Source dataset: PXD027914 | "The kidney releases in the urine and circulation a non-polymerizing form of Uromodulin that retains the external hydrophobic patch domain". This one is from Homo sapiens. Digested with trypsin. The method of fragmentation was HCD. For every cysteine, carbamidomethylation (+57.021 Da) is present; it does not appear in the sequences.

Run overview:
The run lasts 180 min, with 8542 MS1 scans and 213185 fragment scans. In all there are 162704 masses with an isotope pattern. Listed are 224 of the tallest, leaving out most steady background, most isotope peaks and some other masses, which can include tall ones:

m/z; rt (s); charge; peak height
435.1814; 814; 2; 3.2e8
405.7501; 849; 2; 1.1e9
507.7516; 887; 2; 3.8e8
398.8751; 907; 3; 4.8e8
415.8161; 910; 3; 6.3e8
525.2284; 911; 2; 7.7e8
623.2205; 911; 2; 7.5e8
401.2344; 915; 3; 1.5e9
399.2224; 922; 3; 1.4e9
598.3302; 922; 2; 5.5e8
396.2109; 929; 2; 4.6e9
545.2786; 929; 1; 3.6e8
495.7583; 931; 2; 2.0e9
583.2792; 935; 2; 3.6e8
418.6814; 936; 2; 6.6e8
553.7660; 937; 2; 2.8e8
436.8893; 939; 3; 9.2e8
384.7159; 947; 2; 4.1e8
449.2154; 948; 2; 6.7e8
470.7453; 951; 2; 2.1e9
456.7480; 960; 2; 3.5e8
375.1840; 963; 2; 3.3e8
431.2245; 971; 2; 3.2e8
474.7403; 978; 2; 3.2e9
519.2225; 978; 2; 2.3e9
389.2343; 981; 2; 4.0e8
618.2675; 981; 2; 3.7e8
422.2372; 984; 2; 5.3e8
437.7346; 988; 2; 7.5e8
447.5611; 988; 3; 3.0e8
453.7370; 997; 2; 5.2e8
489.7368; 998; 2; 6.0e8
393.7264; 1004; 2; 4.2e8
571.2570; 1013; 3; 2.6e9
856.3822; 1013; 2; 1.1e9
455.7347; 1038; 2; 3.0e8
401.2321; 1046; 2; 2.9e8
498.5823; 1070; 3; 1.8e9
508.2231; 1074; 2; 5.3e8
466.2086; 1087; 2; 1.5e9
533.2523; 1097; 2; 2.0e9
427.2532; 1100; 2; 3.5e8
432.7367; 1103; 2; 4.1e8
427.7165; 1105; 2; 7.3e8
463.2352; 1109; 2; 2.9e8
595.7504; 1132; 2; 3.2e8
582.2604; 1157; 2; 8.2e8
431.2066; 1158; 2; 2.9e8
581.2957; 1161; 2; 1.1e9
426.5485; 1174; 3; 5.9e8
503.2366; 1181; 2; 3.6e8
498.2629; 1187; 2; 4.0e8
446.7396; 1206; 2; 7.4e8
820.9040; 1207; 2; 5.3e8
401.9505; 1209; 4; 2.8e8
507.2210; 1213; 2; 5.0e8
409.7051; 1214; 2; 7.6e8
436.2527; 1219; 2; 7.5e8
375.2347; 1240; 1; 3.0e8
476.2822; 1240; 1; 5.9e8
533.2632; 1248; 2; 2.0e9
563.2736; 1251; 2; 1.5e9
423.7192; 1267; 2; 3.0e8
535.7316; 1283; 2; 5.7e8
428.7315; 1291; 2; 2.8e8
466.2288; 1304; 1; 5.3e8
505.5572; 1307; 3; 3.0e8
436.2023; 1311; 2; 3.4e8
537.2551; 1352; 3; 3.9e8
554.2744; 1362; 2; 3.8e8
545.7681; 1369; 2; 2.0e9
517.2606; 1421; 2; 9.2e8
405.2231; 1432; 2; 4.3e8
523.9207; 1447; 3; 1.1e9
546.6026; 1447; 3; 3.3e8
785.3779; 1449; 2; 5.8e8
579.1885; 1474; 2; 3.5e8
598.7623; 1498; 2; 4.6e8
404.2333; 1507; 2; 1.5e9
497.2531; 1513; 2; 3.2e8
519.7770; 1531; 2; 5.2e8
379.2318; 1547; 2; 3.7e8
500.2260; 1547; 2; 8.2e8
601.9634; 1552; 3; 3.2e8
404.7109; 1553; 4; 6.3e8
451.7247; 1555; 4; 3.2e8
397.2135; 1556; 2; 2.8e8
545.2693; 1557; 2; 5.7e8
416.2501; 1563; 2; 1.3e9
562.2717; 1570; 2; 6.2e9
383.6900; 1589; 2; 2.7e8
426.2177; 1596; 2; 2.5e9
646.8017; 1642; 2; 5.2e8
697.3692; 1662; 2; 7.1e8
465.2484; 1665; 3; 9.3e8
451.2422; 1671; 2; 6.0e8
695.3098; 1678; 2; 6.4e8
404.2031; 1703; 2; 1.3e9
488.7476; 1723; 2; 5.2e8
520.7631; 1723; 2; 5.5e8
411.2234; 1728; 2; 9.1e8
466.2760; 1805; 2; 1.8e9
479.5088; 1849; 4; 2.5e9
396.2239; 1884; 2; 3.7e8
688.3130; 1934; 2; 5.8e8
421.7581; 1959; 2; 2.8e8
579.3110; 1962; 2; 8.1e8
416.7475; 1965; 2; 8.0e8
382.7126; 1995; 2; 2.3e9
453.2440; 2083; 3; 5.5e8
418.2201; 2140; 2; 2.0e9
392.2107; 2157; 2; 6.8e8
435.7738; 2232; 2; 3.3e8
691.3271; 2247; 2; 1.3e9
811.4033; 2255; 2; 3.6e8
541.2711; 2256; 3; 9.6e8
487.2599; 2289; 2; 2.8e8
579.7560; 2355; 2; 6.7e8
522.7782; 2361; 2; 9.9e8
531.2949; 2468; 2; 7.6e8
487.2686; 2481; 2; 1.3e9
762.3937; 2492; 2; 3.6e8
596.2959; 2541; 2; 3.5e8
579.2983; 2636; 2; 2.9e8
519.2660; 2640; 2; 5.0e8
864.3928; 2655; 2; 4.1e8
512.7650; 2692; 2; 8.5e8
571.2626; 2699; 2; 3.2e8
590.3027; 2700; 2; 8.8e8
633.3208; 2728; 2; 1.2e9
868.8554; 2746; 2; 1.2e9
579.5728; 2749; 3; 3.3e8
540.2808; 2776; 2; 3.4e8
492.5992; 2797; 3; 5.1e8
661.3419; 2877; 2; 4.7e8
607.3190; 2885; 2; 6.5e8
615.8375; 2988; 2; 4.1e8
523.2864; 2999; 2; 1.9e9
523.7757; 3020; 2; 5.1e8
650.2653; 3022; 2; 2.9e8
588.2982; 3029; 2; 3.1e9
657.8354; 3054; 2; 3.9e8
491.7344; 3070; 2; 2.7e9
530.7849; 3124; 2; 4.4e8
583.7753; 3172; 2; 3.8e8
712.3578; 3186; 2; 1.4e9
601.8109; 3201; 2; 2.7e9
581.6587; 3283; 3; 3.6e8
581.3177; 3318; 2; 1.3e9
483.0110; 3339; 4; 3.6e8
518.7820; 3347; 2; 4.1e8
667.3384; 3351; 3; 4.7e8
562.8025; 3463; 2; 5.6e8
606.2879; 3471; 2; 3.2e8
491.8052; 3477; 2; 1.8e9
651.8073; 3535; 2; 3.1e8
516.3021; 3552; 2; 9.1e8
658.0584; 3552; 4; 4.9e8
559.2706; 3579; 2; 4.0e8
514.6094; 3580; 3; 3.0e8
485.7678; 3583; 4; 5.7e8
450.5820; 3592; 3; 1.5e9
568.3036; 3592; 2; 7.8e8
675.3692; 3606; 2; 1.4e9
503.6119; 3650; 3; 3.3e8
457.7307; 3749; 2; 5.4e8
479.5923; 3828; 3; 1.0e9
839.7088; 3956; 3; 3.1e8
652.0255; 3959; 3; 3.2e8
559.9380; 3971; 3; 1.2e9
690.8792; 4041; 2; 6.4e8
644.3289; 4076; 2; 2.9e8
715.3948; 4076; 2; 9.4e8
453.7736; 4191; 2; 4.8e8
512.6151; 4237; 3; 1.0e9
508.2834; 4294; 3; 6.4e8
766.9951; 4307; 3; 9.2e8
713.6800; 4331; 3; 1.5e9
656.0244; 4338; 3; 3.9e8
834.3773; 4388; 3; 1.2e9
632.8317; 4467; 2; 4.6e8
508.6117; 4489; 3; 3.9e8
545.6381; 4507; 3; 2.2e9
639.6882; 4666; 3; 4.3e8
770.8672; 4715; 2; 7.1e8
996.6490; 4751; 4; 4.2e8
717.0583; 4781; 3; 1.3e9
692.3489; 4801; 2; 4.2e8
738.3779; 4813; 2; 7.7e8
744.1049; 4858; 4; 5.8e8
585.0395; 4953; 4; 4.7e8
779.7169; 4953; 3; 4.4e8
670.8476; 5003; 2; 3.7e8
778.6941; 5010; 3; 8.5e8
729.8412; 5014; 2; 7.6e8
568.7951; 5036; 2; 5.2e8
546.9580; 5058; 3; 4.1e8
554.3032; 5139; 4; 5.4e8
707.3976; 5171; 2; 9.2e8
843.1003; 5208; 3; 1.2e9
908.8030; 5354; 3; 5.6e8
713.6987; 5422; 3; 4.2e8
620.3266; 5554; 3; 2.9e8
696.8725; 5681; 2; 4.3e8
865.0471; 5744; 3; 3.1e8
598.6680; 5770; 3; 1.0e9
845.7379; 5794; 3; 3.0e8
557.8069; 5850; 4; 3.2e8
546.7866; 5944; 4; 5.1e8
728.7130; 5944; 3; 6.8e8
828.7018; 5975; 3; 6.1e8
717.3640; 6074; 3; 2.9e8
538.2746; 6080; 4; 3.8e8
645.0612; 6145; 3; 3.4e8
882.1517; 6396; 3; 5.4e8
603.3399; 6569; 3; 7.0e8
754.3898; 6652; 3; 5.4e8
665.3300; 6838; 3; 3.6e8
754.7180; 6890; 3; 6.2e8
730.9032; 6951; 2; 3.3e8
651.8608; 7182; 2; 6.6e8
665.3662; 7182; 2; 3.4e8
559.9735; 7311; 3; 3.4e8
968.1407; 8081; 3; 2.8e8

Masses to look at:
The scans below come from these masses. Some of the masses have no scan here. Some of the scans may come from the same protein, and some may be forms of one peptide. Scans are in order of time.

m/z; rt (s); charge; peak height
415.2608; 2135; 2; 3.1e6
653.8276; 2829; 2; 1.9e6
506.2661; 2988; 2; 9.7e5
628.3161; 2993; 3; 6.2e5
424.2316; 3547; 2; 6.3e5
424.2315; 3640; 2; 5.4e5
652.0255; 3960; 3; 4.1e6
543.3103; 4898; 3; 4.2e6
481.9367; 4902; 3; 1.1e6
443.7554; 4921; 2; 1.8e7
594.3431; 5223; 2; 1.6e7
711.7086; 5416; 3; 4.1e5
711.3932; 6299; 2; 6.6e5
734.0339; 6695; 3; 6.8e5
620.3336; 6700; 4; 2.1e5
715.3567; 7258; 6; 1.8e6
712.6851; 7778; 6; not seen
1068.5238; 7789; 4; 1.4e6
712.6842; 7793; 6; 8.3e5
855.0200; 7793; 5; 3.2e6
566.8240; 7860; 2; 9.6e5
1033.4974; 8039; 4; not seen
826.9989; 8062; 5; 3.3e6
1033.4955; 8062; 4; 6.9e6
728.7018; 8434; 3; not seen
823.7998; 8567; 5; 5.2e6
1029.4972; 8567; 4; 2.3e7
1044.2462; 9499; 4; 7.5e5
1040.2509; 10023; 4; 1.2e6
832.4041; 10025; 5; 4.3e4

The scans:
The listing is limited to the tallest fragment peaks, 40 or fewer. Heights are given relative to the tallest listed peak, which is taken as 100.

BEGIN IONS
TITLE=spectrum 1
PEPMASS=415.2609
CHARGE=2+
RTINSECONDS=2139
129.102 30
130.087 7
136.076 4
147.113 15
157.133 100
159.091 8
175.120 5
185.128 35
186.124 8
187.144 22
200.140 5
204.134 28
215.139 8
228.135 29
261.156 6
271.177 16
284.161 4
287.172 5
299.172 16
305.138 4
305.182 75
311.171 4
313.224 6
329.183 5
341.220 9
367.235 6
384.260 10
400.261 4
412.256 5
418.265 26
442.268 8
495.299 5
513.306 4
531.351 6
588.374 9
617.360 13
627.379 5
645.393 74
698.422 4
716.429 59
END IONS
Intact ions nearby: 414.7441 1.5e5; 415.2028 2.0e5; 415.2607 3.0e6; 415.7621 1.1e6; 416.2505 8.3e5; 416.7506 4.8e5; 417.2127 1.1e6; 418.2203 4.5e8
Fragment assignments:
m/z 147.113: y1
m/z 204.134: y2
m/z 305.182: y3
m/z 418.265: y4
m/z 531.351: y5
m/z 588.374: y6
m/z 645.393: y7
m/z 716.429: y8
m/z 185.128: b2
m/z 299.172: b4
m/z 412.256: b5
m/z 129.102: y1-H2O
m/z 130.087: y1-NH3
m/z 186.124: y2-H2O
m/z 287.172: y3-H2O
m/z 627.379: y7-H2O
m/z 698.422: y8-H2O
m/z 157.133: a2
m/z 271.177: a4
m/z 384.260: a5
m/z 187.144: internal LT-CO
m/z 215.139: internal LT
m/z 228.135: internal GGL
m/z 341.220: internal GGLL
ID: LAGGLLTGK
Probability correct: 99%
Source protein: Aldo-keto reductase family 7 member A3 (AKR7A3, O95154) (or a close relative)

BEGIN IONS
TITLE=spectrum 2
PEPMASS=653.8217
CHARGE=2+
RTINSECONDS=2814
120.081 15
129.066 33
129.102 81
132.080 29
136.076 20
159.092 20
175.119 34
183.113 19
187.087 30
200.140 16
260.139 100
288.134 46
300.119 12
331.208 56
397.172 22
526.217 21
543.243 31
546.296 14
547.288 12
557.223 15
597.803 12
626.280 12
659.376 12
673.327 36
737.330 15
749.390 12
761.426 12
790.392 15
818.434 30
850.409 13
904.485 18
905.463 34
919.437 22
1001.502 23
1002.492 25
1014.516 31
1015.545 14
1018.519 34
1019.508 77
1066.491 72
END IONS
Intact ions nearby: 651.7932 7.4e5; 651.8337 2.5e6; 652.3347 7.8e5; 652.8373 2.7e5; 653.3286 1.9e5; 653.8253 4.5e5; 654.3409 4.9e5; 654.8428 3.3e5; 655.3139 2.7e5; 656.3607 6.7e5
Fragment assignments: no ion series assigned
ID: unknown

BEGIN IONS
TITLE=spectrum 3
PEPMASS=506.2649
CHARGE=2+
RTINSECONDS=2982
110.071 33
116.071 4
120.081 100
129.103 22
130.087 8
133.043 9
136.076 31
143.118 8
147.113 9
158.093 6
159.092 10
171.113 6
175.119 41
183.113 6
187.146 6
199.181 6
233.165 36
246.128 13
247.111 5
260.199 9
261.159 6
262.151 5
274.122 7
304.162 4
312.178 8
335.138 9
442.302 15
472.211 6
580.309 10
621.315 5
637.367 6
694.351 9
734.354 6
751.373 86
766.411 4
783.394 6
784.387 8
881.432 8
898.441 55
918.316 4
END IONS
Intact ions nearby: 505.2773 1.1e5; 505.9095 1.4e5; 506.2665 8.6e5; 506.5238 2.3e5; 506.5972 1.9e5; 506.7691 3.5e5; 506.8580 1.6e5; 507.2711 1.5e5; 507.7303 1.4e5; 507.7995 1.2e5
Fragment assignments:
m/z 175.119: y1
m/z 304.162: y2
m/z 580.309: y4
m/z 694.351: y5
m/z 751.373: y6
m/z 898.441: y7
m/z 261.159: b2
m/z 158.093: y1-NH3
m/z 233.165: a2
m/z 335.138: internal GNY
m/z 120.081: Imm-F
m/z 136.076: Imm-Y
ID: IFGNYIER
Probability correct: 99%
Source protein: Inter-alpha-trypsin inhibitor heavy chain H3 (ITIH3, Q06033)

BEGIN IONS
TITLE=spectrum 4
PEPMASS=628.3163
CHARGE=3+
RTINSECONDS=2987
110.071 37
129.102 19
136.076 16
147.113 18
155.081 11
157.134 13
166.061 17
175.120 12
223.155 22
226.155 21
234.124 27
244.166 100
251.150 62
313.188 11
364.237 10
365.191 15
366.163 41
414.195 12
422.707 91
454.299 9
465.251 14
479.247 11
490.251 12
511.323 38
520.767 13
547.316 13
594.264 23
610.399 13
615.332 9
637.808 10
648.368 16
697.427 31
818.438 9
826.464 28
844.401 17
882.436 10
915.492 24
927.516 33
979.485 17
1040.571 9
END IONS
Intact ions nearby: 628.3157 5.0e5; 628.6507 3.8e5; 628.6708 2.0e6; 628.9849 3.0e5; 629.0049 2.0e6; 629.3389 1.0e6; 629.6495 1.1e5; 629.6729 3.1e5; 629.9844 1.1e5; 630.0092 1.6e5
Fragment assignments:
m/z 175.120: y1
m/z 547.316: y5
m/z 648.368: y6
m/z 882.436: y8
m/z 979.485: y9
m/z 490.251: y9^2
m/z 313.188: b3
m/z 818.438: y8-CH4SO
m/z 915.492: y9-CH4SO
m/z 157.134: a2
m/z 136.076: Imm-Y
ID: ALQAAYGASAPSM(ox)TSATLR
Probability correct: 90%
Source protein: Aldo-keto reductase family 7 member A3 (AKR7A3, O95154)

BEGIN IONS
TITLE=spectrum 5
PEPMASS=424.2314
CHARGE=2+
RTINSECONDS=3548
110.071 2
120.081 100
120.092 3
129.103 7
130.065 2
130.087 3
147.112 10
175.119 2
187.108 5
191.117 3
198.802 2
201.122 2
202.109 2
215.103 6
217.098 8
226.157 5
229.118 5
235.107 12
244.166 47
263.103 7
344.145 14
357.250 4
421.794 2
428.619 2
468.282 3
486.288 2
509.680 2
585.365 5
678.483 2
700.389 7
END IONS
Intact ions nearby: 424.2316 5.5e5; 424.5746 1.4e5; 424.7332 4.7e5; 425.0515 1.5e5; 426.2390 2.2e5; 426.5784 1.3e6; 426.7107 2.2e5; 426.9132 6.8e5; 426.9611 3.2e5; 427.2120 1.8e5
Fragment assignments:
m/z 147.112: y1
m/z 244.166: y2
m/z 357.250: y3
m/z 486.288: y4
m/z 585.365: y5
m/z 700.389: y6
m/z 263.103: b2
m/z 129.103: y1-H2O
m/z 130.087: y1-NH3
m/z 226.157: y2-H2O
m/z 468.282: y4-H2O
m/z 235.107: a2
m/z 187.108: internal DV-CO
m/z 201.122: internal VE-CO
m/z 215.103: internal DV
m/z 229.118: internal VE
m/z 344.145: internal DVE
m/z 120.081: Imm-F
ID: FDVELPK
Probability correct: 99%
Source protein: Inter-alpha-trypsin inhibitor heavy chain H3 (ITIH3, Q06033)

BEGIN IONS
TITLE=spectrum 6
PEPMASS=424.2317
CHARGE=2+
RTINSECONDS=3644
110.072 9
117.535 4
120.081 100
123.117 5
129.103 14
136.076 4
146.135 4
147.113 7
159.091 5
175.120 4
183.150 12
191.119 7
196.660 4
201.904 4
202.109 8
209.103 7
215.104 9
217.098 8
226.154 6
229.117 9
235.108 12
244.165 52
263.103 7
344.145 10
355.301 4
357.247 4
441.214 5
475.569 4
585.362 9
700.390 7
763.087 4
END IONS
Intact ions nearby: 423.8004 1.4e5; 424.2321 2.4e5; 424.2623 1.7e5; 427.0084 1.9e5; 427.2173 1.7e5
Same precursor as scan 5, but 2 min later. Recurring here: scan 5's b2, y1, y2, y3, y5 and y6.
Fragment assignments:
m/z 147.113: y1
m/z 244.165: y2
m/z 357.247: y3
m/z 585.362: y5
m/z 700.390: y6
m/z 263.103: b2
m/z 129.103: y1-H2O
m/z 226.154: y2-H2O
m/z 235.108: a2
m/z 215.104: internal DV
m/z 229.117: internal VE
m/z 344.145: internal DVE
m/z 120.081: Imm-F
ID: FDVELPK
Probability correct: 98%
Source protein: Inter-alpha-trypsin inhibitor heavy chain H3 (ITIH3, Q06033)

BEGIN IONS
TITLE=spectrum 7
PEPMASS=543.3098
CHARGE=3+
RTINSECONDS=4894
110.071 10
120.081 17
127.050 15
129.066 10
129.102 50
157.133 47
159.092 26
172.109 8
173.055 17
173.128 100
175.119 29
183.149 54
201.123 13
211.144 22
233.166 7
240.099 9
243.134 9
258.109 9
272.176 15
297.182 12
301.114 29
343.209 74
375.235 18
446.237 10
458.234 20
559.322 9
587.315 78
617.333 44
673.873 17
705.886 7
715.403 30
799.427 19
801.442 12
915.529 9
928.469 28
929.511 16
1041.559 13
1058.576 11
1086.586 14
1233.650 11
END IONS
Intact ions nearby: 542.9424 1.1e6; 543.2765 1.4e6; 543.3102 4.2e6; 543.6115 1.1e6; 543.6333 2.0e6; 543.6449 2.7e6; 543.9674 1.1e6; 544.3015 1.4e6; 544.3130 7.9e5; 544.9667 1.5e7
Fragment assignments:
m/z 175.119: y1
m/z 375.235: y3
m/z 587.315: y5
m/z 715.403: y6
m/z 915.529: y8
m/z 1086.586: y10
m/z 1233.650: y11
m/z 617.333: y11^2
m/z 673.873: y12^2
m/z 157.133: a2
m/z 120.081: Imm-F
ID: AIPLFGNSLKPDSLR
Probability correct: 99%
Source protein: Aldo-keto reductase family 7 member A3 (AKR7A3, O95154)
Probably mixed in: SIEQLEKELLNGQK (3+), giving b2 201.123, y4 446.237, y5 559.322, y7 801.442, y9 1058.576

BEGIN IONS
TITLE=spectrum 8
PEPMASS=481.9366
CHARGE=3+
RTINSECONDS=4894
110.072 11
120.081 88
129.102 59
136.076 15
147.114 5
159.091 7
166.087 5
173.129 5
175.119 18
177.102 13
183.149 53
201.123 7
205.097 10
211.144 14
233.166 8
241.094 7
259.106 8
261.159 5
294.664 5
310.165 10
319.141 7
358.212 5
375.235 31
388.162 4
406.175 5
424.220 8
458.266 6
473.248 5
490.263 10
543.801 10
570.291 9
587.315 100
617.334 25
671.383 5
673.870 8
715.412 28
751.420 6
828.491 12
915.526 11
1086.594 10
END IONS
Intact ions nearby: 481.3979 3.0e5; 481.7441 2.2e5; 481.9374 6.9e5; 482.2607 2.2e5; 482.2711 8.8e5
Compared with scan 7, the neutral mass is about 184.12 Da lighter. The peaks in common include that scan's y1, y3, y5, y6, y8, y10, y11^2 and y12^2.
Fragment assignments:
m/z 175.119: y1
m/z 375.235: y3
m/z 490.263: y4
m/z 587.315: y5
m/z 715.412: y6
m/z 828.491: y7
m/z 915.526: y8
m/z 458.266: y8^2
m/z 1086.594: y10
m/z 543.801: y10^2
m/z 617.334: y11^2
m/z 673.870: y12^2
m/z 211.144: b2
m/z 358.212: b3
m/z 570.291: y5-NH3
m/z 183.149: a2
m/z 173.129: internal SL-CO
m/z 177.102: internal FG-CO
m/z 201.123: internal SL
m/z 205.097: internal FG
m/z 233.166: internal LF-CO
m/z 241.094: internal GNS-H2O
m/z 259.106: internal GNS
m/z 261.159: internal LF
m/z 319.141: internal FGN
m/z 406.175: internal FGNS
m/z 120.081: Imm-F
ID: PLFGNSLKPDSLR
Probability correct: 99%
Source protein: Aldo-keto reductase family 7 member A3 (AKR7A3, O95154)

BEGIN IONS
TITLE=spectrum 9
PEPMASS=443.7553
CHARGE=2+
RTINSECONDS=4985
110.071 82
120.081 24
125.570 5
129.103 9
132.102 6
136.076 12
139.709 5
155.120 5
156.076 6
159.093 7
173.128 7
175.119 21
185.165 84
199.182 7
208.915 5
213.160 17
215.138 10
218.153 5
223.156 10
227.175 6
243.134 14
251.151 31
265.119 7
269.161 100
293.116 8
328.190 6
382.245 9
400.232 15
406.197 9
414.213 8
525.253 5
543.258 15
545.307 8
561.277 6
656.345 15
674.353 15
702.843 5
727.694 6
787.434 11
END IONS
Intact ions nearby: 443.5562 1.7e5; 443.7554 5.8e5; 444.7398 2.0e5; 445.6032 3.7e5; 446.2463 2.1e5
Fragment assignments:
m/z 132.102: y1
m/z 269.161: y2
m/z 382.245: y3
m/z 545.307: y4
m/z 674.353: y5
m/z 787.434: y6
m/z 213.160: b2
m/z 251.151: y2-H2O
m/z 656.345: y5-H2O
m/z 185.165: a2
m/z 215.138: internal LE-CO
m/z 243.134: internal LE
m/z 265.119: internal EY-CO
m/z 293.116: internal EY
m/z 406.197: internal LEY
m/z 414.213: internal YLH
m/z 543.258: internal EYLH
m/z 110.071: Imm-H
m/z 136.076: Imm-Y
ID: VLEYLHL
Probability correct: 99%
Source protein: Glutaminyl-peptide cyclotransferase (QPCT, Q16769)

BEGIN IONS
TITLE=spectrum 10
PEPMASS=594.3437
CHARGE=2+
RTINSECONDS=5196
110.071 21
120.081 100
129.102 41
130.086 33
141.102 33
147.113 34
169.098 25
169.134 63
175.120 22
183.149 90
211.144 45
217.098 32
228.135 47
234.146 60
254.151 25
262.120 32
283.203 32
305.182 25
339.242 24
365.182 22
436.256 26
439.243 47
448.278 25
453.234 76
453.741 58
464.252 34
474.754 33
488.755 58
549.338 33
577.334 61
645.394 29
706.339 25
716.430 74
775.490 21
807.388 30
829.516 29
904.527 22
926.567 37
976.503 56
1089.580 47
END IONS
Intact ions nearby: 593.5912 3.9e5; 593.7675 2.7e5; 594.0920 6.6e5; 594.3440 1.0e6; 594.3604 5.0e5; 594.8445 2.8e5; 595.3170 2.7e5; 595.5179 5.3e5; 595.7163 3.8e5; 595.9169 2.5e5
Against scan 1, the neutral mass is about 358.17 Da heavier. Shared peaks include that scan's y1, y3, y7 and y8.
Fragment assignments:
m/z 147.113: y1
m/z 305.182: y3
m/z 645.394: y7
m/z 716.430: y8
m/z 829.516: y9
m/z 926.567: y10
m/z 262.120: b2
m/z 129.102: y1-H2O
m/z 130.086: y1-NH3
m/z 228.135: internal GGL
m/z 120.081: Imm-F
ID: FNPLAGGLLTGK
Probability correct: 99%
Source protein: Aldo-keto reductase family 7 member A3 (AKR7A3, O95154)

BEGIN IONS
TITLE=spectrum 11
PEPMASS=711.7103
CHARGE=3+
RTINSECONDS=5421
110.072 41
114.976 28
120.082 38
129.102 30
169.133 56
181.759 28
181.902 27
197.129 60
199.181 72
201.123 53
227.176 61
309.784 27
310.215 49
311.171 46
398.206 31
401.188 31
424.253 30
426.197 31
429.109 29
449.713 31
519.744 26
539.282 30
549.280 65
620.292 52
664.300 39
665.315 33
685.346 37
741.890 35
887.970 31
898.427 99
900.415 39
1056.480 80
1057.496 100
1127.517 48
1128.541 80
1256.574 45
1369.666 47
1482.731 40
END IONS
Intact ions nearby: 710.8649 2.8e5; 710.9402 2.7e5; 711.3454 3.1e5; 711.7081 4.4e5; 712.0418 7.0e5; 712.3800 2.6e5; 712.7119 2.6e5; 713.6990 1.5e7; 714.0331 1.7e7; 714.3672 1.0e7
Fragment assignments:
m/z 549.280: y4
m/z 664.300: y5
m/z 401.188: y6^2
m/z 898.427: y7
m/z 449.713: y7^2
m/z 1056.480: y9
m/z 1127.517: y10
m/z 539.282: b6
m/z 519.744: y9-H2O^2
m/z 201.123: a2
m/z 311.171: internal GGPV
m/z 110.072: Imm-H
ID: IDGGPVILLQAGTPHN(deam)LTCR
Probability correct: 90%
Source protein: Kin of IRRE-like protein 1 (KIRREL1, Q96J84)

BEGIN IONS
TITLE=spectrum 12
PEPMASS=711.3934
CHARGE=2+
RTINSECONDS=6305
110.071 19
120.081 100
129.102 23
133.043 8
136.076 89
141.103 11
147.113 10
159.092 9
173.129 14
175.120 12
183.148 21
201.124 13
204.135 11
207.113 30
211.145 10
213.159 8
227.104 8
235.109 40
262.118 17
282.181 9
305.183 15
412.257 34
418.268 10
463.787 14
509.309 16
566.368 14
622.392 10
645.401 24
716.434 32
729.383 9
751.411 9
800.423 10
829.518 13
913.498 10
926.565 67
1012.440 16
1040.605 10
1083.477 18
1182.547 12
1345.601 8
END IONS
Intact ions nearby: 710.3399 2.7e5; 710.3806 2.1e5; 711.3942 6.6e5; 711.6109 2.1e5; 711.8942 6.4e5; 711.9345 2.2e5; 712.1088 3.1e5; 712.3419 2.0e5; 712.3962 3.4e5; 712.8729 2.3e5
Against scan 10, the neutral mass is about 234.10 Da heavier. The peaks in common include scan 10's y1, y3, y7, y8, y9 and y10.
Fragment assignments:
m/z 147.113: y1
m/z 204.135: y2
m/z 305.183: y3
m/z 418.268: y4
m/z 645.401: y7
m/z 716.434: y8
m/z 829.518: y9
m/z 926.565: y10
m/z 463.787: y10^2
m/z 1040.605: y11
m/z 235.109: b2
m/z 129.102: y1-H2O
m/z 207.113: a2
m/z 183.148: internal PL-CO
m/z 211.145: internal PL
m/z 262.118: internal FN
m/z 282.181: internal PLA
m/z 509.309: internal PLAGGL
m/z 120.081: Imm-F
m/z 136.076: Imm-Y
ID: YAFNPLAGGLLTGK
Probability correct: 99%
Source protein: Aldo-keto reductase family 7 member A3 (AKR7A3, O95154)

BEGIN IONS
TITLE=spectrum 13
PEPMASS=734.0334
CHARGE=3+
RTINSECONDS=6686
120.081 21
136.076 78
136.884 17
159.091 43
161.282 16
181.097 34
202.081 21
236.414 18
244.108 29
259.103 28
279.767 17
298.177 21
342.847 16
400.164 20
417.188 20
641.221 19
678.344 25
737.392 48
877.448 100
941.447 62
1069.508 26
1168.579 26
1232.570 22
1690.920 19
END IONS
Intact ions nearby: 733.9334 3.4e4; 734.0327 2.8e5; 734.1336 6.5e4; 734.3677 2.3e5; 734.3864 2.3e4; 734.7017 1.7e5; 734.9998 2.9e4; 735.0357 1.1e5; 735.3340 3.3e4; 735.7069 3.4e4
Fragment assignments:
m/z 737.392: y6
m/z 941.447: y8
m/z 1069.508: y9
m/z 1232.570: y10
m/z 202.081: b2
m/z 259.103: b3
m/z 877.448: y8-CH4SO
m/z 1168.579: y10-CH4SO
m/z 244.108: internal GW
m/z 298.177: internal PTV
m/z 136.076: Imm-Y
m/z 159.091: Imm-W
ID: SNGWILPTVYQGM(ox)YNAITR
Probability correct: 90%
Source protein: Aldo-keto reductase family 7 member A3 (AKR7A3, O95154)

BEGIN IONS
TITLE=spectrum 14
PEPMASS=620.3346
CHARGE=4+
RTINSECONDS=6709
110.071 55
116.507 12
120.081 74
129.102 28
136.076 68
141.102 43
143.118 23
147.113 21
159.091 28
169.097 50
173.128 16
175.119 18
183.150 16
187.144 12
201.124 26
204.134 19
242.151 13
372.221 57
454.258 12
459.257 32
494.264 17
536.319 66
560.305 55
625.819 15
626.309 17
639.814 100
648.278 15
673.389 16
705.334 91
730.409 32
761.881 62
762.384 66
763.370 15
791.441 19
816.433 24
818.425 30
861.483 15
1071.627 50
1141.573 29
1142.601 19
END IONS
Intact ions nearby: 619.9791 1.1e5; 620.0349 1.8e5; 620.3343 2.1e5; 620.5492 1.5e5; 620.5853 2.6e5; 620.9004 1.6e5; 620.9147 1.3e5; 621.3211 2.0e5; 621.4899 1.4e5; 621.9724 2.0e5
Fragment assignments:
m/z 147.113: y1
m/z 204.134: y2
m/z 372.221: y4
m/z 459.257: y5
m/z 560.305: y6
m/z 673.389: y7
m/z 730.409: y8
m/z 1141.573: b10
m/z 639.814: b11^2
m/z 705.334: b12^2
m/z 761.881: b13^2
m/z 818.425: b14^2
m/z 129.102: y1-H2O
m/z 141.102: internal PA-CO
m/z 169.097: internal PA
m/z 110.071: Imm-H
m/z 159.091: Imm-W
m/z 762.384: b13^2 13C
ID: LARDEGWLAEHMLILGITSPAGK
Probability correct: 99%
Source protein: Phosphoenolpyruvate carboxykinase [GTP], mitochondrial (PCK2, Q16822)

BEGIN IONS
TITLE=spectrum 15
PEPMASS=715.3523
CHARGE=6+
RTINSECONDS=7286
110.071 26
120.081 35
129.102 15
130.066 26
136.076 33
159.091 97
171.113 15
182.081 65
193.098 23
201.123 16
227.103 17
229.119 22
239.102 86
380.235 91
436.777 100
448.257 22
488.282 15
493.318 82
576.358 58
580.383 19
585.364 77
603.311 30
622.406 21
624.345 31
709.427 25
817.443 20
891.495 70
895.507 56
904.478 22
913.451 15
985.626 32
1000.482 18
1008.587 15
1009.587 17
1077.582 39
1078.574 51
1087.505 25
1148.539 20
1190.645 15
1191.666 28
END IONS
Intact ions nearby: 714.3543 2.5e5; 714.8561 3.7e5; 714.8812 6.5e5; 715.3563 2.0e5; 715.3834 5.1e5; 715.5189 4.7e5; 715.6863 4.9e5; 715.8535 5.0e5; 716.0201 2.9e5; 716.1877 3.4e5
Fragment assignments:
m/z 488.282: y4
m/z 603.311: y5
m/z 817.443: y7
m/z 904.478: y8
m/z 1148.539: y10
m/z 622.406: b6
m/z 380.235: b7^2
m/z 436.777: b8^2
m/z 985.626: b9
m/z 493.318: b9^2
m/z 585.364: b11^2
m/z 129.102: y1-H2O
m/z 576.358: b11-H2O^2
m/z 201.123: internal EV-CO
m/z 227.103: internal PE
m/z 229.119: internal EV
m/z 110.071: Imm-H
m/z 120.081: Imm-F
m/z 159.091: Imm-W
ID: RGVPVLHLIPSPFPEVWHTM(ox)DDNEENLDESTIDNLNK
Probability correct: 90%
Source protein: Glutaminyl-peptide cyclotransferase (QPCT, Q16769)

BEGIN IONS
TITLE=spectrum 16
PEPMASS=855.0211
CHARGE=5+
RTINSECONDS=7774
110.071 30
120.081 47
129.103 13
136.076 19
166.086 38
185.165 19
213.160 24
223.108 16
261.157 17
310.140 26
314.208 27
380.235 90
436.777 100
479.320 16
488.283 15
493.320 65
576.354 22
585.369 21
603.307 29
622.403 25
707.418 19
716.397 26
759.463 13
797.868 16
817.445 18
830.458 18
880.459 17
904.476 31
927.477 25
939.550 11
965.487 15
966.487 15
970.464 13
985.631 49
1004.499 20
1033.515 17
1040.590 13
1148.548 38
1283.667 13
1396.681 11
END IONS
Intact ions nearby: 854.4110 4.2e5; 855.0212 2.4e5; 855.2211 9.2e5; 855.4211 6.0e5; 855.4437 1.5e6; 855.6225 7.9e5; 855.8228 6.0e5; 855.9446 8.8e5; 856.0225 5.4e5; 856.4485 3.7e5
Relative to scan 15, this peptide measures about 16.00 Da lighter. Recurring here: scan 15's b9, b9^2, b11^2, y4, y5, y7, y8 and y10.
Fragment assignments:
m/z 261.157: y2
m/z 488.283: y4
m/z 603.307: y5
m/z 716.397: y6
m/z 817.445: y7
m/z 904.476: y8
m/z 1033.515: y9
m/z 1148.548: y10
m/z 622.403: b6
m/z 759.463: b7
m/z 380.235: b7^2
m/z 436.777: b8^2
m/z 985.631: b9
m/z 493.320: b9^2
m/z 585.369: b11^2
m/z 707.418: b13^2
m/z 129.103: y1-H2O
m/z 576.354: b11-H2O^2
m/z 185.165: internal VL-CO
m/z 213.160: internal VL
m/z 110.071: Imm-H
m/z 120.081: Imm-F
ID: RGVPVLHLIPSPFPEVWHTMDDNEENLDESTIDNLNK
Probability correct: 90%
Source protein: Glutaminyl-peptide cyclotransferase (QPCT, Q16769)

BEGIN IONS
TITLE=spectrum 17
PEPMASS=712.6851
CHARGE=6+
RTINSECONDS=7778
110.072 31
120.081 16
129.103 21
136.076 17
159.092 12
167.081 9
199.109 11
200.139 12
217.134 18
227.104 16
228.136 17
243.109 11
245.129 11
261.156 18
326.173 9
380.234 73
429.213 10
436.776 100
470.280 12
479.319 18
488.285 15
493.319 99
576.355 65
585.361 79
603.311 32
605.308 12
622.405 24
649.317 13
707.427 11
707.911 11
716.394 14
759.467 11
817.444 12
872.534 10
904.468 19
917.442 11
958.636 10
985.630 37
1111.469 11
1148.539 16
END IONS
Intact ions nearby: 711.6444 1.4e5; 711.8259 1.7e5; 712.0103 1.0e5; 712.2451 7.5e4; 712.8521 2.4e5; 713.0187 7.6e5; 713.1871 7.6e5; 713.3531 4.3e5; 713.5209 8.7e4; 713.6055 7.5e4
The same neutral mass as scan 16, in a different charge state and at about the same time. The peaks in common include scan 16's b13^2, y2, y4, y5, y6, y7, y8 and y10.
Fragment assignments:
m/z 261.156: y2
m/z 488.285: y4
m/z 603.311: y5
m/z 716.394: y6
m/z 817.444: y7
m/z 904.468: y8
m/z 1148.539: y10
m/z 622.405: b6
m/z 759.467: b7
m/z 380.234: b7^2
m/z 436.776: b8^2
m/z 985.630: b9
m/z 493.319: b9^2
m/z 585.361: b11^2
m/z 707.427: b13^2
m/z 129.103: y1-H2O
m/z 576.355: b11-H2O^2
m/z 199.109: internal PE-CO
m/z 200.139: internal NL-CO
m/z 217.134: internal PF-CO
m/z 227.104: internal PE
m/z 228.136: internal NL
m/z 245.129: internal PF
m/z 326.173: internal PEV
m/z 429.213: internal PSPF
m/z 110.072: Imm-H
m/z 120.081: Imm-F
m/z 159.092: Imm-W
ID: RGVPVLHLIPSPFPEVWHTMDDNEENLDESTIDNLNK
Probability correct: 90%
Source protein: Glutaminyl-peptide cyclotransferase (QPCT, Q16769)

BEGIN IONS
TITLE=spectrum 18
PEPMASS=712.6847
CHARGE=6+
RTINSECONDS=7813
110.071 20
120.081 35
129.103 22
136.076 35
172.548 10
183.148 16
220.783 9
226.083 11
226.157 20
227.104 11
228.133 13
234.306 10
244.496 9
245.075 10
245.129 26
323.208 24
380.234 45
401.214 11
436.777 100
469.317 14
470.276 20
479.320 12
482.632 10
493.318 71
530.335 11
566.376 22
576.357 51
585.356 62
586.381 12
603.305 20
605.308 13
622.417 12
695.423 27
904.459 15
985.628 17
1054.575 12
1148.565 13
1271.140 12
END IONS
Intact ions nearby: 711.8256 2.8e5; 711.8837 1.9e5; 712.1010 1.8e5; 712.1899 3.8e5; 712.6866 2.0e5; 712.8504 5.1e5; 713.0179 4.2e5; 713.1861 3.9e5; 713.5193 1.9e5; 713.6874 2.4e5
Same precursor as scan 17. Shared peaks include scan 17's b7^2, b8^2, b9, b9^2, b11^2, y5 and y8.
Fragment assignments:
m/z 603.305: y5
m/z 904.459: y8
m/z 1148.565: y10
m/z 380.234: b7^2
m/z 436.777: b8^2
m/z 985.628: b9
m/z 493.318: b9^2
m/z 585.356: b11^2
m/z 129.103: y1-H2O
m/z 576.357: b11-H2O^2
m/z 227.104: internal PE
m/z 228.133: internal NL
m/z 245.075: internal DE
m/z 245.129: internal PF
m/z 110.071: Imm-H
m/z 120.081: Imm-F
ID: RGVPVLHLIPSPFPEVWHTMDDNEENLDESTIDNLNK
Probability correct: 60%
Source protein: Glutaminyl-peptide cyclotransferase (QPCT, Q16769), if the peptide is right

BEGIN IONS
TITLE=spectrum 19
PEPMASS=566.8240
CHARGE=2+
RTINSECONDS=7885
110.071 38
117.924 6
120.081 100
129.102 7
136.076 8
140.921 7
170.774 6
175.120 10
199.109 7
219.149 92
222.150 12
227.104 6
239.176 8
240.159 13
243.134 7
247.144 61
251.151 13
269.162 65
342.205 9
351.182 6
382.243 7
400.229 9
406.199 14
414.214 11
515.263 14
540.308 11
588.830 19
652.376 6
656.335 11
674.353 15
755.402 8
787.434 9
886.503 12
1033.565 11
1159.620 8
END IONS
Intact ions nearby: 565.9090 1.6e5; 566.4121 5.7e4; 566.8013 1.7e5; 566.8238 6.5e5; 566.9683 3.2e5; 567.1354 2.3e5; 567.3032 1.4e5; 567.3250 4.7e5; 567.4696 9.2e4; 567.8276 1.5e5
Relative to scan 9, the neutral mass is about 246.14 Da heavier. Shared peaks include that scan's y2, y3, y5 and y6.
Fragment assignments:
m/z 269.162: y2
m/z 382.243: y3
m/z 674.353: y5
m/z 787.434: y6
m/z 886.503: y7
m/z 1033.565: y8
m/z 247.144: b2
m/z 251.151: y2-H2O
m/z 656.335: y5-H2O
m/z 219.149: a2
m/z 243.134: internal LE
m/z 342.205: internal VLE
m/z 406.199: internal LEY
m/z 414.214: internal YLH
m/z 110.071: Imm-H
m/z 120.081: Imm-F
m/z 136.076: Imm-Y
ID: VFVLEYLHL
Probability correct: 99%
Source protein: Glutaminyl-peptide cyclotransferase (QPCT, Q16769)

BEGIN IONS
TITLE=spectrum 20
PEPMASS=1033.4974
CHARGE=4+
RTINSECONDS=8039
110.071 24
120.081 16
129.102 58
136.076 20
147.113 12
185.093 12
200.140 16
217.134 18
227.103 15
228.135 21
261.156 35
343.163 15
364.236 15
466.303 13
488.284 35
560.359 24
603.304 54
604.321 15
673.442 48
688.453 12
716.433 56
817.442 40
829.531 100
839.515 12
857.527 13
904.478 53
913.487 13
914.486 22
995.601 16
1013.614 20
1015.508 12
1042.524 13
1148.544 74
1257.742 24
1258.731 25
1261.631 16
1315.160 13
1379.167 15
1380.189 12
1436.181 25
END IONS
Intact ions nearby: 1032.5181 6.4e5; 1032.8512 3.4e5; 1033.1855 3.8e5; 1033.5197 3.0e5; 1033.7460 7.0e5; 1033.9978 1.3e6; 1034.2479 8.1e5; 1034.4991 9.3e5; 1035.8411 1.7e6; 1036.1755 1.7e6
Compared with scan 15, this peptide measures about 156.11 Da lighter. The peaks in common include that scan's y4, y5, y7, y8 and y10. Shifted by that mass: that scan's b6 to 466.303 (b5 here), b9 to 829.531 (b8 here).
Fragment assignments:
m/z 147.113: y1
m/z 261.156: y2
m/z 488.284: y4
m/z 603.304: y5
m/z 817.442: y7
m/z 904.478: y8
m/z 1148.544: y10
m/z 1261.631: y11
m/z 466.303: b5
m/z 829.531: b8
m/z 1013.614: b10
m/z 1257.742: b12
m/z 1015.508: y9-H2O
m/z 995.601: b10-H2O
m/z 129.102: a2
m/z 185.093: internal PS
m/z 200.140: internal NL-CO
m/z 227.103: internal PE
m/z 228.135: internal NL
m/z 343.163: internal NLD
m/z 364.236: internal LHL
m/z 560.359: internal PVLHL
m/z 673.442: internal PVLHLI
m/z 110.071: Imm-H
m/z 120.081: Imm-F
ID: GVPVLHLIPSPFPEVWHTM(ox)DDNEENLDESTIDNLNK
Probability correct: 90%
Source protein: Glutaminyl-peptide cyclotransferase (QPCT, Q16769)

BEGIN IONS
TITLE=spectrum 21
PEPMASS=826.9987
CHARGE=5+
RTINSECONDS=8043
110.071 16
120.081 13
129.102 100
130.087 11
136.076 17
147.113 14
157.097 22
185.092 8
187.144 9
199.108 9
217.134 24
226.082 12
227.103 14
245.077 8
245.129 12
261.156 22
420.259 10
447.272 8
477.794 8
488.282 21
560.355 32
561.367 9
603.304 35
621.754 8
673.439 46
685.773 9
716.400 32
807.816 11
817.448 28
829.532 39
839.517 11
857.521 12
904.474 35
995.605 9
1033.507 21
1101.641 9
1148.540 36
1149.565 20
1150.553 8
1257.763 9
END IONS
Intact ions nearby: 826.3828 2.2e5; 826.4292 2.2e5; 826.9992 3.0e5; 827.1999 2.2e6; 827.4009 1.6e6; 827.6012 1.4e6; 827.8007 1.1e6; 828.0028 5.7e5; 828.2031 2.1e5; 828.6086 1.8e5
Same neutral mass as scan 20, in a different charge state and at about the same time. Recurring here: that scan's b8, y1, y2, y4, y5, y7, y8 and y10.
Fragment assignments:
m/z 147.113: y1
m/z 261.156: y2
m/z 488.282: y4
m/z 603.304: y5
m/z 716.400: y6
m/z 817.448: y7
m/z 904.474: y8
m/z 1033.507: y9
m/z 1148.540: y10
m/z 157.097: b2
m/z 829.532: b8
m/z 130.087: y1-NH3
m/z 995.605: b10-H2O
m/z 129.102: a2
m/z 185.092: internal PS
m/z 199.108: internal PE-CO
m/z 217.134: internal PF-CO
m/z 227.103: internal PE
m/z 245.077: internal DE
m/z 245.129: internal PF
m/z 447.272: internal PVLH
m/z 560.355: internal PVLHL
m/z 673.439: internal PVLHLI
m/z 110.071: Imm-H
m/z 120.081: Imm-F
ID: GVPVLHLIPSPFPEVWHTM(ox)DDNEENLDESTIDNLNK
Probability correct: 90%
Source protein: Glutaminyl-peptide cyclotransferase (QPCT, Q16769)

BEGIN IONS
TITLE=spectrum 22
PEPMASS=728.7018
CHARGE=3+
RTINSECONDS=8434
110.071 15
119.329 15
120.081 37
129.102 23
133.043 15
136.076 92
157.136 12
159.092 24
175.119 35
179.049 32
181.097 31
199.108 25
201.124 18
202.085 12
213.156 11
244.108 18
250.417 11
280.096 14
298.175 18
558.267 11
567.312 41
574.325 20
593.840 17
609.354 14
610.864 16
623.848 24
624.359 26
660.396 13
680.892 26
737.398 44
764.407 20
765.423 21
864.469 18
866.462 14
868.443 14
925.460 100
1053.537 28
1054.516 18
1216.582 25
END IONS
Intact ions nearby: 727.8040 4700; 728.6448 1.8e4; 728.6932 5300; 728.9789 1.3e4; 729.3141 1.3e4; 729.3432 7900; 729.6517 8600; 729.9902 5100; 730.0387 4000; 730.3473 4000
Compared with scan 13, the neutral mass is about 15.99 Da lighter. Recurring here: scan 13's b2 and y6. Moved by the same mass: scan 13's y8 to 925.460, y10 to 1216.582.
Fragment assignments:
m/z 175.119: y1
m/z 574.325: y5
m/z 737.398: y6
m/z 868.443: y7
m/z 925.460: y8
m/z 1216.582: y10
m/z 202.085: b2
m/z 558.267: b5
m/z 298.175: internal PTV
m/z 136.076: Imm-Y
m/z 159.092: Imm-W
ID: SNGWILPTVYQGMYNAITR
Probability correct: 90%
Source protein: Aldo-keto reductase family 7 member A3 (AKR7A3, O95154)

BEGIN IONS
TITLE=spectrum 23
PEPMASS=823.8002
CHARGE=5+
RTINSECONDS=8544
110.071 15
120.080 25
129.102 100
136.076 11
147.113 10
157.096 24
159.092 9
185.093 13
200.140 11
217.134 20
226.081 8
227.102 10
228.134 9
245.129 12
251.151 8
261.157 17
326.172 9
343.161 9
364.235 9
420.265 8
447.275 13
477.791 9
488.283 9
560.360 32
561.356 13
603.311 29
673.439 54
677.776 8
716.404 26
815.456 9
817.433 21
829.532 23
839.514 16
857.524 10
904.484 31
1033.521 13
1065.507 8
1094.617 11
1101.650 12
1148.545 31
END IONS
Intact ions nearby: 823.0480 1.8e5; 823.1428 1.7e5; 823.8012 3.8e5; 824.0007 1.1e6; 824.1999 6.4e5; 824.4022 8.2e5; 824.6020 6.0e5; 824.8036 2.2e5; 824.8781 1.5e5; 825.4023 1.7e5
Relative to scan 21, the neutral mass is about 15.99 Da lighter. Recurring here: that scan's y2, y4, y5, y6, y7, y8, y9 and y10.
Fragment assignments:
m/z 147.113: y1
m/z 261.157: y2
m/z 488.283: y4
m/z 603.311: y5
m/z 716.404: y6
m/z 817.433: y7
m/z 904.484: y8
m/z 1033.521: y9
m/z 1148.545: y10
m/z 157.096: b2
m/z 829.532: b8
m/z 129.102: a2
m/z 185.093: internal PS
m/z 200.140: internal NL-CO
m/z 217.134: internal PF-CO
m/z 227.102: internal PE
m/z 228.134: internal NL
m/z 245.129: internal PF
m/z 251.151: internal LH
m/z 326.172: internal PEV
m/z 343.161: internal NLD
m/z 364.235: internal LHL
m/z 447.275: internal PVLH
m/z 560.360: internal PVLHL
m/z 673.439: internal PVLHLI
m/z 110.071: Imm-H
m/z 120.080: Imm-F
m/z 159.092: Imm-W
ID: GVPVLHLIPSPFPEVWHTMDDNEENLDESTIDNLNK
Probability correct: 90%
Source protein: Glutaminyl-peptide cyclotransferase (QPCT, Q16769)

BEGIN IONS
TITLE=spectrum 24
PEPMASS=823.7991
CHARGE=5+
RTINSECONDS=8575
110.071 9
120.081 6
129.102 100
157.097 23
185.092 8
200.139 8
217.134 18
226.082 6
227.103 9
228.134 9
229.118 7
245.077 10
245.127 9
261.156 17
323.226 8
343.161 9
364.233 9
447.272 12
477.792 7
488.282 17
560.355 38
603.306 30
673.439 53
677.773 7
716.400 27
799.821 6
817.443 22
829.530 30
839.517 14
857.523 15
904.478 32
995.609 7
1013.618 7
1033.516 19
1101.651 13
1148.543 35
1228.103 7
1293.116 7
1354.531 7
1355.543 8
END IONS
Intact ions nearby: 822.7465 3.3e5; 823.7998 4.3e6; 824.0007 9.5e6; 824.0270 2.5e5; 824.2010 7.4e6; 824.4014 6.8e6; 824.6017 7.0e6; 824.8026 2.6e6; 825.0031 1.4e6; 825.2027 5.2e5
Same precursor as scan 23. Shared peaks include that scan's y2, y4, y5, y6, y7, y8, y9 and y10.
Fragment assignments:
m/z 261.156: y2
m/z 488.282: y4
m/z 603.306: y5
m/z 716.400: y6
m/z 817.443: y7
m/z 904.478: y8
m/z 1033.516: y9
m/z 1148.543: y10
m/z 157.097: b2
m/z 829.530: b8
m/z 1013.618: b10
m/z 995.609: b10-H2O
m/z 129.102: a2
m/z 185.092: internal PS
m/z 200.139: internal NL-CO
m/z 217.134: internal PF-CO
m/z 227.103: internal PE
m/z 228.134: internal NL
m/z 229.118: internal EV
m/z 245.077: internal DE
m/z 245.127: internal PF
m/z 343.161: internal NLD
m/z 364.233: internal LHL
m/z 447.272: internal PVLH
m/z 560.355: internal PVLHL
m/z 673.439: internal PVLHLI
m/z 110.071: Imm-H
m/z 120.081: Imm-F
ID: GVPVLHLIPSPFPEVWHTMDDNEENLDESTIDNLNK
Probability correct: 90%
Source protein: Glutaminyl-peptide cyclotransferase (QPCT, Q16769)

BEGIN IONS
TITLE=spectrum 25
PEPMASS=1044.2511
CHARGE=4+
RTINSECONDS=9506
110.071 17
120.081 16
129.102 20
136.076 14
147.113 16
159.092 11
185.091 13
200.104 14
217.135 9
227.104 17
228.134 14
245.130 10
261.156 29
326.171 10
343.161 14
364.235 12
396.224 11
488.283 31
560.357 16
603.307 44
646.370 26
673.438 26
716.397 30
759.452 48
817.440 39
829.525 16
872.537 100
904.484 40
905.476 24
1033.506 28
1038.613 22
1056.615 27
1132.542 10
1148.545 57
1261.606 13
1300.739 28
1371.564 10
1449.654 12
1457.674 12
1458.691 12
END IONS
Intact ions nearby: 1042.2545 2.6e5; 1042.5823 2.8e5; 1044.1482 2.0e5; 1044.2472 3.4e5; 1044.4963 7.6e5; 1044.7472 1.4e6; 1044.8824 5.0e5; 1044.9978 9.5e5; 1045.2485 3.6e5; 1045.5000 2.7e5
Fragment assignments:
m/z 147.113: y1
m/z 261.156: y2
m/z 488.283: y4
m/z 603.307: y5
m/z 716.397: y6
m/z 817.440: y7
m/z 904.484: y8
m/z 1033.506: y9
m/z 1148.545: y10
m/z 1261.606: y11
m/z 200.104: b2
m/z 396.224: b4
m/z 646.370: b6
m/z 759.452: b7
m/z 872.537: b8
m/z 1056.615: b10
m/z 1300.739: b12
m/z 129.102: y1-H2O
m/z 1038.613: b10-H2O
m/z 185.091: internal PS
m/z 217.135: internal PF-CO
m/z 227.104: internal PE
m/z 228.134: internal NL
m/z 245.130: internal PF
m/z 326.171: internal PEV
m/z 343.161: internal NLD
m/z 364.235: internal LHL
m/z 560.357: internal PVLHL
m/z 673.438: internal PVLHLI
m/z 110.071: Imm-H
m/z 120.081: Imm-F
m/z 159.092: Imm-W
ID: (carb)-GVPVLHLIPSPFPEVWHTM(ox)DDNEENLDESTIDNLNK
Probability correct: 30%
Source protein: Glutaminyl-peptide cyclotransferase (QPCT, Q16769), if the peptide is right

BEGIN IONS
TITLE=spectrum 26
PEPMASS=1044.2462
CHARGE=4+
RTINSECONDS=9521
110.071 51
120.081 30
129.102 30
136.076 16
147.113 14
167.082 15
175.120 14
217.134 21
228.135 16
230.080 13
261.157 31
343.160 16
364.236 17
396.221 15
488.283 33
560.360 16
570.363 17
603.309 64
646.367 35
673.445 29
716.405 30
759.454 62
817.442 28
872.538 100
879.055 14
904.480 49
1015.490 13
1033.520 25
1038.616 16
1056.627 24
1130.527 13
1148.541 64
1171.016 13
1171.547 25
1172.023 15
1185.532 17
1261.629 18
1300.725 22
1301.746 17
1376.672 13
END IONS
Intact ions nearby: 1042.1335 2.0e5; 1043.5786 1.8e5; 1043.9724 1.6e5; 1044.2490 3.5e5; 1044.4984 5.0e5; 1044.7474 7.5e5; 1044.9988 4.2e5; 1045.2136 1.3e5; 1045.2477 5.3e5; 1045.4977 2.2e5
Fragment assignments:
m/z 147.113: y1
m/z 261.157: y2
m/z 488.283: y4
m/z 603.309: y5
m/z 716.405: y6
m/z 817.442: y7
m/z 904.480: y8
m/z 1033.520: y9
m/z 1148.541: y10
m/z 1261.629: y11
m/z 396.221: b4
m/z 646.367: b6
m/z 759.454: b7
m/z 872.538: b8
m/z 1056.627: b10
m/z 1300.725: b12
m/z 129.102: y1-H2O
m/z 1015.490: y9-H2O
m/z 1130.527: y10-H2O
m/z 1038.616: b10-H2O
m/z 228.135: internal NL
m/z 230.080: internal DN
m/z 343.160: internal NLD
m/z 364.236: internal LHL
m/z 560.360: internal PVLHL
m/z 673.445: internal PVLHLI
m/z 110.071: Imm-H
m/z 120.081: Imm-F
ID: (carb)-GVPVLHLIPSPFPEVWHTM(ox)DDNEENLDESTIDNLNK
Probability correct: 30%
Source protein: Glutaminyl-peptide cyclotransferase (QPCT, Q16769), if the peptide is right

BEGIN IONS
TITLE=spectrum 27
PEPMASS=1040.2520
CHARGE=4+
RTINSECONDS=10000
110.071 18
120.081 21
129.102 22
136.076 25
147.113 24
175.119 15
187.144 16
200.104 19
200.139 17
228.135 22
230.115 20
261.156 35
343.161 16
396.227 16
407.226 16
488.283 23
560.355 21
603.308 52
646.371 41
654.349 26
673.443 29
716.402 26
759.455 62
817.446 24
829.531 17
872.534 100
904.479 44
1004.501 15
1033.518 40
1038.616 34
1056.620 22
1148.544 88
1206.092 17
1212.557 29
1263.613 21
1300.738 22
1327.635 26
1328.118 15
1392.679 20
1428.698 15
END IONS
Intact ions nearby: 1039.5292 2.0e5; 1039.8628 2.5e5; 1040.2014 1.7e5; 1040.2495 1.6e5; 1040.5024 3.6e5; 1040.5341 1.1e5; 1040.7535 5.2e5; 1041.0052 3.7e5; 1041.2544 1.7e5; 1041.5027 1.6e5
Compared with scan 23, the neutral mass is about 43.01 Da heavier. Recurring here: scan 23's y2, y4, y5, y6, y7, y8, y9 and y10. Moved by the same mass: scan 23's b2 to 200.104, b8 to 872.534.
Fragment assignments:
m/z 147.113: y1
m/z 261.156: y2
m/z 488.283: y4
m/z 603.308: y5
m/z 716.402: y6
m/z 817.446: y7
m/z 904.479: y8
m/z 1033.518: y9
m/z 1148.544: y10
m/z 200.104: b2
m/z 396.227: b4
m/z 646.371: b6
m/z 759.455: b7
m/z 872.534: b8
m/z 1056.620: b10
m/z 1300.738: b12
m/z 1206.092: b21^2
m/z 1327.635: b23^2
m/z 129.102: y1-H2O
m/z 1038.616: b10-H2O
m/z 200.139: internal NL-CO
m/z 228.135: internal NL
m/z 343.161: internal NLD
m/z 560.355: internal PVLHL
m/z 673.443: internal PVLHLI
m/z 110.071: Imm-H
m/z 120.081: Imm-F
ID: (carb)-GVPVLHLIPSPFPEVWHTMDDNEENLDESTIDNLNK
Probability correct: 80%
Source protein: Glutaminyl-peptide cyclotransferase (QPCT, Q16769), if the peptide is right

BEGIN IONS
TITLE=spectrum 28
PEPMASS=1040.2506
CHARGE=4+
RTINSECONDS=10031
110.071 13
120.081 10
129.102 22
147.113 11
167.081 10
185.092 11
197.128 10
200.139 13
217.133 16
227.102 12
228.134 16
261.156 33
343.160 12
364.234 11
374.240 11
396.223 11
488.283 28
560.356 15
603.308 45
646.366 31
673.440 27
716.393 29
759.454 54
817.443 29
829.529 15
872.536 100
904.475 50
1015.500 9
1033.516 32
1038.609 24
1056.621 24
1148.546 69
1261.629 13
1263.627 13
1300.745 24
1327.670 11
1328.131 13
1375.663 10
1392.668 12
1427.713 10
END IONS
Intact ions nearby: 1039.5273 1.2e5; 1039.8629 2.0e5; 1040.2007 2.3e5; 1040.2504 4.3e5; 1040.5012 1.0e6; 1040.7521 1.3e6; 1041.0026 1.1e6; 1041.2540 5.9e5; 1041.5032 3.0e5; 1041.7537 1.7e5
Against scan 23, this peptide measures about 43.01 Da heavier. The peaks in common include that scan's y2, y4, y5, y6, y7, y8, y9 and y10. Moved by the same mass: scan 23's b8 to 872.536.
Fragment assignments:
m/z 147.113: y1
m/z 261.156: y2
m/z 374.240: y3
m/z 488.283: y4
m/z 603.308: y5
m/z 716.393: y6
m/z 817.443: y7
m/z 904.475: y8
m/z 1033.516: y9
m/z 1148.546: y10
m/z 1261.629: y11
m/z 1375.663: y12
m/z 396.223: b4
m/z 646.366: b6
m/z 759.454: b7
m/z 872.536: b8
m/z 1056.621: b10
m/z 1300.745: b12
m/z 129.102: y1-H2O
m/z 1015.500: y9-H2O
m/z 1038.609: b10-H2O
m/z 167.081: internal PS-H2O
m/z 185.092: internal PS
m/z 197.128: internal VP
m/z 200.139: internal NL-CO
m/z 227.102: internal PE
m/z 228.134: internal NL
m/z 343.160: internal NLD
m/z 364.234: internal LHL
m/z 560.356: internal PVLHL
m/z 673.440: internal PVLHLI
m/z 110.071: Imm-H
m/z 120.081: Imm-F
ID: (carb)-GVPVLHLIPSPFPEVWHTMDDNEENLDESTIDNLNK
Probability correct: 85%
Source protein: Glutaminyl-peptide cyclotransferase (QPCT, Q16769)

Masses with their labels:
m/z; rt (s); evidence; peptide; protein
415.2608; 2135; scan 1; LAGGLLTGK; AKR7A3 (or a close relative)
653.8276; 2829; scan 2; unknown; -
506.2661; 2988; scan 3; IFGNYIER; ITIH3
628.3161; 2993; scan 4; ALQAAYGASAPSM(ox)TSATLR; AKR7A3
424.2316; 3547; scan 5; FDVELPK; ITIH3
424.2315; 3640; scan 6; FDVELPK; ITIH3
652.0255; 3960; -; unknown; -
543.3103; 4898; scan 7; AIPLFGNSLKPDSLR; AKR7A3
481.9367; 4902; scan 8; PLFGNSLKPDSLR; AKR7A3
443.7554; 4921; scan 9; VLEYLHL; QPCT
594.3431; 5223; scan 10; FNPLAGGLLTGK; AKR7A3
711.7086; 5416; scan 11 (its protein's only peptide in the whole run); IDGGPVILLQAGTPHN(deam)LTCR; KIRREL1 (rests on one peptide)
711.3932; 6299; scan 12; YAFNPLAGGLLTGK; AKR7A3
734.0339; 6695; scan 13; SNGWILPTVYQGM(ox)YNAITR; AKR7A3
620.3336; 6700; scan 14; LARDEGWLAEHMLILGITSPAGK; PCK2
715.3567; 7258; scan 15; RGVPVLHLIPSPFPEVWHTM(ox)DDNEENLDESTIDNLNK; QPCT
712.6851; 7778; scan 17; RGVPVLHLIPSPFPEVWHTMDDNEENLDESTIDNLNK; QPCT
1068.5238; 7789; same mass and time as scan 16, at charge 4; RGVPVLHLIPSPFPEVWHTMDDNEENLDESTIDNLNK; QPCT
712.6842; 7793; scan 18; RGVPVLHLIPSPFPEVWHTMDDNEENLDESTIDNLNK (uncertain); QPCT, if the peptide is right
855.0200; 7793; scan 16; RGVPVLHLIPSPFPEVWHTMDDNEENLDESTIDNLNK; QPCT
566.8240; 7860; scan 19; VFVLEYLHL; QPCT
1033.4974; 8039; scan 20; GVPVLHLIPSPFPEVWHTM(ox)DDNEENLDESTIDNLNK; QPCT
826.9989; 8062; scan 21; GVPVLHLIPSPFPEVWHTM(ox)DDNEENLDESTIDNLNK; QPCT
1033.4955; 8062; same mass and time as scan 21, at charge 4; GVPVLHLIPSPFPEVWHTM(ox)DDNEENLDESTIDNLNK; QPCT
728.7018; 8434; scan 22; SNGWILPTVYQGMYNAITR; AKR7A3
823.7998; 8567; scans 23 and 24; GVPVLHLIPSPFPEVWHTMDDNEENLDESTIDNLNK; QPCT
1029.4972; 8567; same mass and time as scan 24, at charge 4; GVPVLHLIPSPFPEVWHTMDDNEENLDESTIDNLNK; QPCT
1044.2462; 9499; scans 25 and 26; (carb)-GVPVLHLIPSPFPEVWHTM(ox)DDNEENLDESTIDNLNK (only a guess); QPCT, if the peptide is right
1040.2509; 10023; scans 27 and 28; (carb)-GVPVLHLIPSPFPEVWHTMDDNEENLDESTIDNLNK; QPCT
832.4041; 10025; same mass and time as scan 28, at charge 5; (carb)-GVPVLHLIPSPFPEVWHTMDDNEENLDESTIDNLNK; QPCT

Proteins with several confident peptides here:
- Scans 1, 4, 7, 8, 10, 12, 13 and 22: 7 peptides of Aldo-keto reductase family 7 member A3 (AKR7A3, O95154). These scans cover residues 78-92, 159-177, 195-208 and 251-269 of its 331 residues. 1 of the peptides could also come from a close relative.
- Scans 3, 5 and 6: 2 peptides of Inter-alpha-trypsin inhibitor heavy chain H3 (ITIH3, Q06033). These scans cover residues 79-85 and 549-556 of its 890 residues.
- Scans 9, 15, 16, 17, 19, 20, 21, 23, 24 and 28: 4 peptides of Glutaminyl-peptide cyclotransferase (QPCT, Q16769). These scans cover residues 313-349 and 353-361 of its 361 residues. Scans 18, 25, 26 and 27 may belong here too.